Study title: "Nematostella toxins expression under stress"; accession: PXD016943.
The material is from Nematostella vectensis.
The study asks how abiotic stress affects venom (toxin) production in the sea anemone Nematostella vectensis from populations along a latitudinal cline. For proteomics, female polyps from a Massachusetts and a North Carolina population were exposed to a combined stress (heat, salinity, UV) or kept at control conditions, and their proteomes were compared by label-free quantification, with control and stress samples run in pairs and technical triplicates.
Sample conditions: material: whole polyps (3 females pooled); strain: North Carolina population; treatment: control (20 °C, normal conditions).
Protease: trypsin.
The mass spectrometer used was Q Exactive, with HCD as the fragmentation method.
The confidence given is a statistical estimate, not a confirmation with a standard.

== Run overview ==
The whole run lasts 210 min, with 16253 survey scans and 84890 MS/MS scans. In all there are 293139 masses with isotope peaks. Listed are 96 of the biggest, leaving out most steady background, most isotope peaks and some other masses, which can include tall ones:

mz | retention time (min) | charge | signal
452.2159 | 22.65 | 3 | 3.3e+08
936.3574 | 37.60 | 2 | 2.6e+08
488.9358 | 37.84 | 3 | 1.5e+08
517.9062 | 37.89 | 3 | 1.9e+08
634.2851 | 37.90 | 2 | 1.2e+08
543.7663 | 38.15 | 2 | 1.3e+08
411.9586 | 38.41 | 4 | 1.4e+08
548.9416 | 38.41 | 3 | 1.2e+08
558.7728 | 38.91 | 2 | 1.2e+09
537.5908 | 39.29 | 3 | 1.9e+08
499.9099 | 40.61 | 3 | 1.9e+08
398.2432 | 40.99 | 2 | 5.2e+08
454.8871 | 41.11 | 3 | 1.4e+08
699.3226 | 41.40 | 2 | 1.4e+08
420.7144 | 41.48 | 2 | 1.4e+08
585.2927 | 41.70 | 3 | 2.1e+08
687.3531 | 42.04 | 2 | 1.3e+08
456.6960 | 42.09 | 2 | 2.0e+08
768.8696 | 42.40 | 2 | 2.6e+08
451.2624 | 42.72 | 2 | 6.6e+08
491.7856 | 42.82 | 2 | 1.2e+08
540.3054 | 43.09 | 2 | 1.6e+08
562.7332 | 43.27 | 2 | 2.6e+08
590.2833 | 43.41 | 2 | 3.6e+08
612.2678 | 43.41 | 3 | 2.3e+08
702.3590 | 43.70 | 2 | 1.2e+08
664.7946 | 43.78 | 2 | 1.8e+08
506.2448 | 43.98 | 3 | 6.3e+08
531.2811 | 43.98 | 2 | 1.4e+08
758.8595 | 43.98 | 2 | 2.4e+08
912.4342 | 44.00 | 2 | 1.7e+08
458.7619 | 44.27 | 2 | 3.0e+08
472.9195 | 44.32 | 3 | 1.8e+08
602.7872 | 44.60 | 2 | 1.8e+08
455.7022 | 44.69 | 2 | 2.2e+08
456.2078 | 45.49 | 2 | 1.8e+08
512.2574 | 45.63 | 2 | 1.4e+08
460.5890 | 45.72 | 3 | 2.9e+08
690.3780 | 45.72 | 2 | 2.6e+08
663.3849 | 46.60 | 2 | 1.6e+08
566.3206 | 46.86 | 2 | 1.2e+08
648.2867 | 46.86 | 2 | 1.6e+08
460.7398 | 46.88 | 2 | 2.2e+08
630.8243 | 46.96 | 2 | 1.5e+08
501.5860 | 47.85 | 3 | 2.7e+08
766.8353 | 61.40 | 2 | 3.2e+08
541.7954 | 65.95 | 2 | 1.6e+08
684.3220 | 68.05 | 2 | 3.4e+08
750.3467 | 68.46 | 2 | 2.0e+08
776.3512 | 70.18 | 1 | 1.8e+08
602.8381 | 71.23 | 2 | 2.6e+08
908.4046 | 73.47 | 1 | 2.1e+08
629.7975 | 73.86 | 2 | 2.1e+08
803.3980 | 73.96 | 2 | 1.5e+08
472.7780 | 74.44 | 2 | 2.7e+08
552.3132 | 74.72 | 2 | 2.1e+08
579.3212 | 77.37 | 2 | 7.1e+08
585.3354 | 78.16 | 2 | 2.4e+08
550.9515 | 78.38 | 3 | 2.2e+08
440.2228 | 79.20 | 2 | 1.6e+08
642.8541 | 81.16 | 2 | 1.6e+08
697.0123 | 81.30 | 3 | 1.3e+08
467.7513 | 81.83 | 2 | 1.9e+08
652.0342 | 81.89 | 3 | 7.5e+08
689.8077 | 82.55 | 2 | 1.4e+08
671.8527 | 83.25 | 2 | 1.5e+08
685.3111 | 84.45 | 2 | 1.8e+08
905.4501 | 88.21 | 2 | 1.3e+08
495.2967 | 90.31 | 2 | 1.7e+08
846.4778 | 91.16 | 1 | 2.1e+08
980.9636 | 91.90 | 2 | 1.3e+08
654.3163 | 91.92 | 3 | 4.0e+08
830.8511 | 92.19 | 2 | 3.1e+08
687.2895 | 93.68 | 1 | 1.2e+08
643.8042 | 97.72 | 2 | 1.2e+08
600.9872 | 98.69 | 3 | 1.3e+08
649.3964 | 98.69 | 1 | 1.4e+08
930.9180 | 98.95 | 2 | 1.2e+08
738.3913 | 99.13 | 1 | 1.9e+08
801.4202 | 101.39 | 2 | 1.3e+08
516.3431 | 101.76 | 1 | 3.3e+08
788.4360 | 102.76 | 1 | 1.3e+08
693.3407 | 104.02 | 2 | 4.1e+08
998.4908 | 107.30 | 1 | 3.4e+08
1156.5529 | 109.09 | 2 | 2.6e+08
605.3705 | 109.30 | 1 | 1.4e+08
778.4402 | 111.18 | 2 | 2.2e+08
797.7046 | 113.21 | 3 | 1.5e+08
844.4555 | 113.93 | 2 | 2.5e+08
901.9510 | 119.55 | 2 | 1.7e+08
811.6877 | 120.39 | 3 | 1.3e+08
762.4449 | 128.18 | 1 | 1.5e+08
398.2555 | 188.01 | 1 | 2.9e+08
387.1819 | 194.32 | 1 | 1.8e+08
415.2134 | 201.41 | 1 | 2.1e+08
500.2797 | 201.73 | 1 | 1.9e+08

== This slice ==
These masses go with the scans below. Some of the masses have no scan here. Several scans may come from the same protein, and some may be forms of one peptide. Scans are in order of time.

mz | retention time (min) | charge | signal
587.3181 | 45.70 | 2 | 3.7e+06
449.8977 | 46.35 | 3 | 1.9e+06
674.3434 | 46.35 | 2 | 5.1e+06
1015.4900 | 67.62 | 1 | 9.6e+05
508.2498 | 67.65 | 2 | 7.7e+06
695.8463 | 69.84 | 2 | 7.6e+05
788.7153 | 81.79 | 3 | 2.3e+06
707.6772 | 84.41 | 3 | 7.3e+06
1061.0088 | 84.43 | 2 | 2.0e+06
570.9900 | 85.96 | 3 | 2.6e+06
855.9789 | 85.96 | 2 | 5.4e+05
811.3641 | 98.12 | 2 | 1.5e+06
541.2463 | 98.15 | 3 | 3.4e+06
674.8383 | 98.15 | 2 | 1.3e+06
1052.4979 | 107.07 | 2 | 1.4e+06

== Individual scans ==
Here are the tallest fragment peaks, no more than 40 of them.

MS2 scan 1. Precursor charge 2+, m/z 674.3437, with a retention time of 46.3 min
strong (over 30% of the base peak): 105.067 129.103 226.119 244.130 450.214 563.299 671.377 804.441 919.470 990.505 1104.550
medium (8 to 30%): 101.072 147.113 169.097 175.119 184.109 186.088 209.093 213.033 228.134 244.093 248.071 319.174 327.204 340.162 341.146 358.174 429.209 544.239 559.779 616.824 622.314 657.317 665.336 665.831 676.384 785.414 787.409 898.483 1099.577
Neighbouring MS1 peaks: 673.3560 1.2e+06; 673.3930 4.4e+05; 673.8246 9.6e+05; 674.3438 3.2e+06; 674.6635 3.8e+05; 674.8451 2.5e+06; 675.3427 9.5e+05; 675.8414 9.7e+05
Ions assigned: 175.119 [y1 +R], 319.174 [y3 +GS], 450.214 [y4 +M], 563.299 [y5 +I], 676.384 [y6 +I], 804.441 [y7 +Q], 919.470 [y8 +D], 990.505 [y9 +A], 1104.550 [y10 +N], 616.824 [y11^2+ +K], 244.130 [b2 +DK], 358.174 [b3 +N], 429.209 [b4 +A], 544.239 [b5 +D], 787.409 [y7-NH3], 226.119 [b2-H2O], 340.162 [b3-H2O], 341.146 [b3-NH3], 665.336 [precursor-H2O^2+], 665.831 [precursor-NH3^2+], 186.088 [internal NA], 244.093 [internal DQ], 101.072 [immonium Q]
Interpretation: DKNADQIIMGSR (0.99)
Protein: UspA domain-containing protein (NEMVEDRAFT_v1g240837, A7RUT2)

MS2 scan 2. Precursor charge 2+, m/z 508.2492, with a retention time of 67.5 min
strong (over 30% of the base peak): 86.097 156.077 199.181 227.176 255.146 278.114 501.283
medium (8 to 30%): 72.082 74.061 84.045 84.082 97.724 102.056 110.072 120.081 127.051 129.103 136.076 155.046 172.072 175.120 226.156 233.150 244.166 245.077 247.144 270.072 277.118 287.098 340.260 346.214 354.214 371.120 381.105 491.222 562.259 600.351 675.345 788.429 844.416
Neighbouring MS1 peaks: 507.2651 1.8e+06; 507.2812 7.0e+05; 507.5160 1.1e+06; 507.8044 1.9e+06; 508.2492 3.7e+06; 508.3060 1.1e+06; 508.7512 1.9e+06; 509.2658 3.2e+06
Ions assigned: 156.077 [y1 +H], 255.146 [y2 +V], 354.214 [y3 +V], 501.283 [y4 +F], 600.351 [y5 +V], 844.416 [y7 +DE], 172.072 [b2 +GN], 287.098 [b3 +D], 155.046 [b2-NH3], 270.072 [b3-NH3], 346.214 [internal VFV], 72.082 [immonium V], 84.045 [immonium E-H2O], 102.056 [immonium E], 110.072 [immonium H], 120.081 [immonium F]
Interpretation: GNDEVFVVH (0.99)
Protein: UspA domain-containing protein (NEMVEDRAFT_v1g240837, A7RUT2)

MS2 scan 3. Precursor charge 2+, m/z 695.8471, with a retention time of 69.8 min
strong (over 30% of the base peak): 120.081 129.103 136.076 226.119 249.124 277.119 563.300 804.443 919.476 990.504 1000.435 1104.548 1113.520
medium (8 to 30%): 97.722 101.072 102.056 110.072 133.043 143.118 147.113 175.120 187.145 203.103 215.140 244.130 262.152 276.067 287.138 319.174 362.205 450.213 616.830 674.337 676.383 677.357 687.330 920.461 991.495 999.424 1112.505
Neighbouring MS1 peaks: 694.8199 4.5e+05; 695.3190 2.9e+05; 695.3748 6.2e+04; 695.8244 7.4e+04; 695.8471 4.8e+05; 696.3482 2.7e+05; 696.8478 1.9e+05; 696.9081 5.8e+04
Relative to scan 1, the neutral mass is about 43.01 Da heavier. Recurring here: that scan's y4, y5, y6, y7, y8, y9, y10 and y11^2+. Shifted by that mass: scan 1's b2 to 287.138.
Ions assigned: 175.120 [y1 +R], 262.152 [y2 +S], 319.174 [y3 +G], 450.213 [y4 +M], 563.300 [y5 +I], 676.383 [y6 +I], 804.443 [y7 +Q], 919.476 [y8 +D], 990.504 [y9 +A], 1104.548 [y10 +N], 616.830 [y11^2+ +K], 287.138 [b2 +[Carbamyl]-DK], 1112.505 [b10-NH3], 687.330 [precursor-NH3^2+], 101.072 [immonium Q]
Interpretation: [Carbamyl]-DKNADQIIMGSR (0.85) or anything else (0.15)
Protein: UspA domain-containing protein (NEMVEDRAFT_v1g240837, A7RUT2)

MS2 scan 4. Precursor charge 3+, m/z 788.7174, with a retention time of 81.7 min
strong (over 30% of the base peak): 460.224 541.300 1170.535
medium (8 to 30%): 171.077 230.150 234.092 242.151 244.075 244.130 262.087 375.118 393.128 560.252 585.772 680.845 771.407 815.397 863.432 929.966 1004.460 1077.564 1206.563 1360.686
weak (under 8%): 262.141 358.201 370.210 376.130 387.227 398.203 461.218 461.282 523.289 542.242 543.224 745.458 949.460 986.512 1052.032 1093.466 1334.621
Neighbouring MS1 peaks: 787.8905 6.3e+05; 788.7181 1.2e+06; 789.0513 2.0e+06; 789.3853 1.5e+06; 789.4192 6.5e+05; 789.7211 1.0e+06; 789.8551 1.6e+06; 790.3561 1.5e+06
Ions assigned: 262.141 [y2 +DK], 863.432 [y7], 1077.564 [y9 +TI], 1360.686 [y12 +PGE], 680.845 [y12^2+], 815.397 [y15^2+ +PGD], 929.966 [y17^2+ +TK], 986.512 [y18^2+ +L], 1052.032 [y19^2+ +M], 262.087 [b2 +C[Carbamidomethyl]T], 393.128 [b3 +M], 1004.460 [b9], 244.130 [y2-H2O], 244.075 [b2-H2O], 375.118 [b3-H2O], 234.092 [a2], 230.150 [internal TK], 398.203 [internal KPGD]
Interpretation: C[Carbamidomethyl]TMLTKPGDPGETIC[Carbamidomethyl]EIAKDK (0.90)
Protein: UspA domain-containing protein (NEMVEDRAFT_v1g240837, A7RUT2)

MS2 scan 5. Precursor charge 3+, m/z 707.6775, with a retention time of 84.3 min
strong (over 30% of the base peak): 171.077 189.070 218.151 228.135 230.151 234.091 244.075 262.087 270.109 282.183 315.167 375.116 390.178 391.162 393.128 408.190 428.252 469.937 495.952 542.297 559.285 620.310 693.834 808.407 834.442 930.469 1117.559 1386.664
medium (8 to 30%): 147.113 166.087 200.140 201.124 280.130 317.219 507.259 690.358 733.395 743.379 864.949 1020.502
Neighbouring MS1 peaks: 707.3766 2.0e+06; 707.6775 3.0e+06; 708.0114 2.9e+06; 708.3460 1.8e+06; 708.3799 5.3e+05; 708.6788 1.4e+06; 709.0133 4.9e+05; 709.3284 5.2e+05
Against scan 4, this peptide measures about 243.12 Da lighter. Shared peaks include scan 4's b2 and b3. Shifted by that mass, divided by the ion's charge: that scan's y7 to 620.310 (y5 here), y9 to 834.442 (y7 here), y12 to 1117.559 (y10 here), y12^2+ to 559.285 (y10^2+ here), y15^2+ to 693.834 (y13^2+ here).
Ions assigned: 147.113 [y1 +K], 218.151 [y2 +A], 620.310 [y5 +C[Carbamidomethyl]EI], 733.395 [y6 +I], 834.442 [y7 +T], 1020.502 [y9 +GE], 1117.559 [y10 +P], 559.285 [y10^2+], 1386.664 [y13 +PGD], 693.834 [y13^2+], 808.407 [y15^2+ +TK], 864.949 [y16^2+ +L], 930.469 [y17^2+ +M], 262.087 [b2 +C[Carbamidomethyl]T], 393.128 [b3 +M], 200.140 [y2-H2O], 201.124 [y2-NH3], 244.075 [b2-H2O], 375.116 [b3-H2O], 234.091 [a2], 230.151 [internal TK], 270.109 [internal PGD]
Interpretation: C[Carbamidomethyl]TMLTKPGDPGETIC[Carbamidomethyl]EIAK (0.99)
Protein: UspA domain-containing protein (NEMVEDRAFT_v1g240837, A7RUT2)

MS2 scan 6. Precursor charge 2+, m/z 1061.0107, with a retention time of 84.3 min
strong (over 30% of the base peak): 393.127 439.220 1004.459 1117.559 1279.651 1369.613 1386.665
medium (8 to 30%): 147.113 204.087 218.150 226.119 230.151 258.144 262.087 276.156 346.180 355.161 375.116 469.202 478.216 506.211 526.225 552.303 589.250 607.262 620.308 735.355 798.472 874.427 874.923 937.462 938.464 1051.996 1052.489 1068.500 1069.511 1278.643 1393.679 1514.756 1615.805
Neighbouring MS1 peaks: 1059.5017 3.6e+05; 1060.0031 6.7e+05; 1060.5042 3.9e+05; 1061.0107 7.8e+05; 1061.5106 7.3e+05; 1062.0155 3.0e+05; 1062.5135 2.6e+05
The same neutral mass as scan 5, in a different charge state and at about the same time. Shared peaks include that scan's b2, b3, y1, y2, y5, y10 and y13.
Ions assigned: 147.113 [y1 +K], 218.150 [y2 +A], 620.308 [y5 +C[Carbamidomethyl]EI], 1117.559 [y10], 1386.665 [y13 +PGD], 1514.756 [y14 +K], 1615.805 [y15 +T], 262.087 [b2 +C[Carbamidomethyl]T], 393.127 [b3 +M], 506.211 [b4 +L], 607.262 [b5 +T], 735.355 [b6 +K], 1004.459 [b9 +PGD], 375.116 [b3-H2O], 589.250 [b5-H2O], 478.216 [a4], 1051.996 [precursor-H2O^2+], 1052.489 [precursor-NH3^2+], 230.151 [internal TK], 346.180 [internal TML]
Interpretation: C[Carbamidomethyl]TMLTKPGDPGETIC[Carbamidomethyl]EIAK (0.99)
Protein: UspA domain-containing protein (NEMVEDRAFT_v1g240837, A7RUT2)
Apparently also in the isolation window: AENGPQENPIMGQEAIYEK (2+, m/z 1059.50): 276.156 [y2], 439.220 [y3], 469.202 [b5], 552.303 [y4], 937.462 [y8], 1068.500 [y9], 1278.643 [y11]

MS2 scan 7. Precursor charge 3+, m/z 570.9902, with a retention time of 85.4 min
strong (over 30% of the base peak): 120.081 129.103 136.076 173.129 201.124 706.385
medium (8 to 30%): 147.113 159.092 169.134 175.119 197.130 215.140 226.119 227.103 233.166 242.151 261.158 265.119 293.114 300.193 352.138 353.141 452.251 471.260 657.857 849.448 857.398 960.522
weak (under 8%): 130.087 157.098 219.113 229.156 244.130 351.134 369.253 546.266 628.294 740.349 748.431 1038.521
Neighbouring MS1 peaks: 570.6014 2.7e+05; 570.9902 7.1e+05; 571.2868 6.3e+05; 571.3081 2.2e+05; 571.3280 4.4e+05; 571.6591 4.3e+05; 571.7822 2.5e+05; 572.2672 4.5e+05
Ions assigned: 147.113 [y1 +K], 261.158 [y2 +N], 748.431 [y7], 960.522 [y9 +PD], 657.857 [y12^2+ +PEK], 706.385 [y13^2+ +P], 471.260 [y13^3+], 201.124 [b2 +SI], 300.193 [b3 +V], 129.103 [y1-H2O], 130.087 [y1-NH3], 244.130 [y2-NH3], 173.129 [a2], 169.134 [internal VP-CO], 197.130 [internal VP], 227.103 [internal PE], 452.251 [internal PPEK], 120.081 [immonium F]
Interpretation: SIVPPEKPDGLGFINK (0.90)
Protein: UspA domain-containing protein (NEMVEDRAFT_v1g240837, A7RUT2)

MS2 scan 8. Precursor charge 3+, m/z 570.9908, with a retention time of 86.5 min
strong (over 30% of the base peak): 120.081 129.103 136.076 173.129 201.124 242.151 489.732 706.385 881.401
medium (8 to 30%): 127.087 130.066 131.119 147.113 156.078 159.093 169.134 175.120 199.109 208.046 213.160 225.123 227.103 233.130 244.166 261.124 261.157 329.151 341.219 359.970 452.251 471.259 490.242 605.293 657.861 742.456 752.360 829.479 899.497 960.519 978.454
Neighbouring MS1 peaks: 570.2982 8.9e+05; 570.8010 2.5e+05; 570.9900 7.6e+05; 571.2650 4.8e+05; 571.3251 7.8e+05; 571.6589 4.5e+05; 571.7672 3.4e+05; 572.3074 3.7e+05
Same precursor as scan 7. The peaks in common include that scan's b2, y1, y2, y9, y12^2+, y13^2+ and y13^3+.
Ions assigned: 147.113 [y1 +K], 261.157 [y2 +N], 960.519 [y9], 657.861 [y12^2+ +PEK], 706.385 [y13^2+ +P], 471.259 [y13^3+], 201.124 [b2 +SI], 129.103 [y1-H2O], 173.129 [a2], 452.251 [internal PPEK], 120.081 [immonium F]
Interpretation: SIVPPEKPDGLGFINK (0.90)
Protein: UspA domain-containing protein (NEMVEDRAFT_v1g240837, A7RUT2)

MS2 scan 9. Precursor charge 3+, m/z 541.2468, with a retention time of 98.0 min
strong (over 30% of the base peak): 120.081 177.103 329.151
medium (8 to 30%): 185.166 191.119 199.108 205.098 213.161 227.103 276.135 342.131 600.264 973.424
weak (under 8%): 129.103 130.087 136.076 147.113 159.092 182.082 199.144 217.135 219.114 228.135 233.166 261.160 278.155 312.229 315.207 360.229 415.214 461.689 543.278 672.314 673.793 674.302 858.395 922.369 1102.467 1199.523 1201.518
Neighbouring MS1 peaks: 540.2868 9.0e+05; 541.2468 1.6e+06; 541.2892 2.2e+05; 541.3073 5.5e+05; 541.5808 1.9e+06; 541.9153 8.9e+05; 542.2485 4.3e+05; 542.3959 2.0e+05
Ions assigned: 147.113 [y1 +K], 278.155 [y2 +M], 415.214 [y3 +H], 543.278 [y4 +Q], 672.314 [y5 +E], 858.395 [y6 +W], 973.424 [y7 +D], 1102.467 [y8 +E], 1199.523 [y9 +P], 600.264 [y9^2+], 673.793 [y10^2+ +F], 205.098 [b2 +GF], 276.135 [b3 +A], 129.103 [y1-H2O], 130.087 [y1-NH3], 177.103 [a2], 191.119 [internal FA-CO], 199.108 [internal PE-CO], 219.114 [internal FA], 227.103 [internal PE], 342.131 [internal PED], 120.081 [immonium F], 159.092 [immonium W]
Interpretation: GFAFPEDWEQHMK (0.99)
Protein: UspA domain-containing protein (NEMVEDRAFT_v1g240837, A7RUT2)

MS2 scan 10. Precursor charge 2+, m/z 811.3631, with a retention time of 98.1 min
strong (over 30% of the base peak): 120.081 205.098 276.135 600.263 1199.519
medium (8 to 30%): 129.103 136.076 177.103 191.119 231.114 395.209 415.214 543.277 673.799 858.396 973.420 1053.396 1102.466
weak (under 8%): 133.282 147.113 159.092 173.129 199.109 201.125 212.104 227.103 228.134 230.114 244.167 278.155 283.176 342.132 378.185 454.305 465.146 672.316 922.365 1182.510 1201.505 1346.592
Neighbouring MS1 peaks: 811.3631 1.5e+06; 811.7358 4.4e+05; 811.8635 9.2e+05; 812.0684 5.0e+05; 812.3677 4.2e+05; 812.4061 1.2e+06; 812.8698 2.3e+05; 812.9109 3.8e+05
The same neutral mass as scan 9, in a different charge state and at about the same time. The peaks in common include that scan's y4, y5, y6, y7, y8, y9, y9^2+ and y10^2+.
Ions assigned: 147.113 [y1 +K], 278.155 [y2 +M], 415.214 [y3 +H], 543.277 [y4 +Q], 672.316 [y5 +E], 858.396 [y6 +W], 973.420 [y7 +D], 1102.466 [y8 +E], 1199.519 [y9 +P], 600.263 [y9^2+], 1346.592 [y10 +F], 673.799 [y10^2+], 205.098 [b2 +GF], 276.135 [b3 +A], 129.103 [y1-H2O], 177.103 [a2], 199.109 [internal PE-CO], 227.103 [internal PE], 342.132 [internal PED], 120.081 [immonium F], 159.092 [immonium W]
Interpretation: GFAFPEDWEQHMK (0.99)
Protein: UspA domain-containing protein (NEMVEDRAFT_v1g240837, A7RUT2)

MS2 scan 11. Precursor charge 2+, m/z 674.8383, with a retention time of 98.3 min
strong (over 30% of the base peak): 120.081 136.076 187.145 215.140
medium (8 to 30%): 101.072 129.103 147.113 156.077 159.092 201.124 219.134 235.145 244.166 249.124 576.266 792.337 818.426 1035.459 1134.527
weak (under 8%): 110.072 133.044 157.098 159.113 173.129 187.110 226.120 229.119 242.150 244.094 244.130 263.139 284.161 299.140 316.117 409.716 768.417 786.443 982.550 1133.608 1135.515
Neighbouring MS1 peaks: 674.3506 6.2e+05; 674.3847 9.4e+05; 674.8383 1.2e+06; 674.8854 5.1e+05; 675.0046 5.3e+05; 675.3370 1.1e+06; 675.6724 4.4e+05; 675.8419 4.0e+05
Ions assigned: 156.077 [y1 +H], 576.266 [y4 +FC[Carbamidomethyl]L], 792.337 [y6 +SE], 1035.459 [y9 +GSV], 1134.527 [y10 +V], 215.140 [b2 +TI], 187.145 [a2], 129.103 [internal VG-CO], 157.098 [internal VG], 159.113 [internal SV-CO], 187.110 [internal SV], 226.120 [internal VGS-H2O], 244.130 [internal VGS], 110.072 [immonium H], 120.081 [immonium F], 133.044 [immonium C(cam)]
Interpretation: TIVGSVSEFC[Carbamidomethyl]LH (0.80) or anything else (0.20)
Protein: UspA domain-containing protein (NEMVEDRAFT_v1g240837, A7RUT2), if the peptide is right

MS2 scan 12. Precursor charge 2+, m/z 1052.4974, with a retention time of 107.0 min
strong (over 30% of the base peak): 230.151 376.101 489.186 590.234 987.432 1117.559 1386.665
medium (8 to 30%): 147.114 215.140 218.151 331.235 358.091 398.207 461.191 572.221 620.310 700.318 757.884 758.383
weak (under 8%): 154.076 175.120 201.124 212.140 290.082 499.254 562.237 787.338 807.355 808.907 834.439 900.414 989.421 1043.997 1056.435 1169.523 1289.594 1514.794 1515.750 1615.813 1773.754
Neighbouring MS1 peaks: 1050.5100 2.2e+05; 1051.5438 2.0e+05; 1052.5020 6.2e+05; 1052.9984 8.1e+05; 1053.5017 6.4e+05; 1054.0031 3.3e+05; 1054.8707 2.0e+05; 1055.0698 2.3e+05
Compared with scan 6, the neutral mass is about 17.03 Da lighter. Shared peaks include that scan's y1, y2, y5, y10, y13 and y15. Shifted by that mass: scan 6's b3 to 376.101, b4 to 489.186, b5 to 590.234, b9 to 987.432.
Ions assigned: 147.114 [y1 +K], 218.151 [y2 +A], 331.235 [y3 +I], 620.310 [y5 +C[Carbamidomethyl]E], 834.439 [y7 +TI], 1117.559 [y10 +PGE], 1386.665 [y13 +PGD], 757.884 [y14^2+ +K], 1615.813 [y15 +T], 376.101 [b3 +C[Pyro-carbamidomethyl]TM], 489.186 [b4 +L], 590.234 [b5 +T], 987.432 [b9], 1773.754 [b16], 201.124 [y2-NH3], 358.091 [b3-H2O], 572.221 [b5-H2O], 700.318 [b6-H2O], 461.191 [a4], 562.237 [a5], 212.140 [internal TK-H2O], 215.140 [internal LT], 230.151 [internal TK], 290.082 [internal C[Carbamidomethyl]E], 398.207 [internal KPGD], 758.383 [y14^2+ M+1]
Interpretation: C[Pyro-carbamidomethyl]TMLTKPGDPGETIC[Carbamidomethyl]EIAK (0.70) or anything else (0.30)
Protein: UspA domain-containing protein (NEMVEDRAFT_v1g240837, A7RUT2), if the peptide is right

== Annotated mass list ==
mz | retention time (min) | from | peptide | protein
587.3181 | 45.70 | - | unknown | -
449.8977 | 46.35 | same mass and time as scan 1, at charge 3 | DKNADQIIMGSR | UspA domain-containing protein (A7RUT2)
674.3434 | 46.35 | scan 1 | DKNADQIIMGSR | UspA domain-containing protein (A7RUT2)
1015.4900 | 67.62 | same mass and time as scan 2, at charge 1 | GNDEVFVVH | UspA domain-containing protein (A7RUT2)
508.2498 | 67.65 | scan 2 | GNDEVFVVH | UspA domain-containing protein (A7RUT2)
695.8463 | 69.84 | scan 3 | [Carbamyl]-DKNADQIIMGSR | UspA domain-containing protein (A7RUT2)
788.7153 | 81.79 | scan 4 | C[Carbamidomethyl]TMLTKPGDPGETIC[Carbamidomethyl]EIAKDK | UspA domain-containing protein (A7RUT2)
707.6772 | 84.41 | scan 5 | C[Carbamidomethyl]TMLTKPGDPGETIC[Carbamidomethyl]EIAK | UspA domain-containing protein (A7RUT2)
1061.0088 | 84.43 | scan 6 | C[Carbamidomethyl]TMLTKPGDPGETIC[Carbamidomethyl]EIAK | UspA domain-containing protein (A7RUT2)
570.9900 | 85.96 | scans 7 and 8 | SIVPPEKPDGLGFINK | UspA domain-containing protein (A7RUT2)
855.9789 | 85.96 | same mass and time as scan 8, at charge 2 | SIVPPEKPDGLGFINK | UspA domain-containing protein (A7RUT2)
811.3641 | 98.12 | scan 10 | GFAFPEDWEQHMK | UspA domain-containing protein (A7RUT2)
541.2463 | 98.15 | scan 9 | GFAFPEDWEQHMK | UspA domain-containing protein (A7RUT2)
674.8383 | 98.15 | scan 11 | TIVGSVSEFC[Carbamidomethyl]LH (uncertain) | UspA domain-containing protein (A7RUT2), if the peptide is right
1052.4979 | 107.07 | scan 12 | C[Pyro-carbamidomethyl]TMLTKPGDPGETIC[Carbamidomethyl]EIAK (uncertain) | UspA domain-containing protein (A7RUT2), if the peptide is right

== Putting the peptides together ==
- Scans 1, 2, 3, 4, 5, 6, 7, 8, 9 and 10: 6 peptides of UspA domain-containing protein (NEMVEDRAFT_v1g240837, A7RUT2). These scans cover residues 36-44, 59-71, 95-125 and 151-166 of its 166 residues. Scans 11 and 12 may belong here too.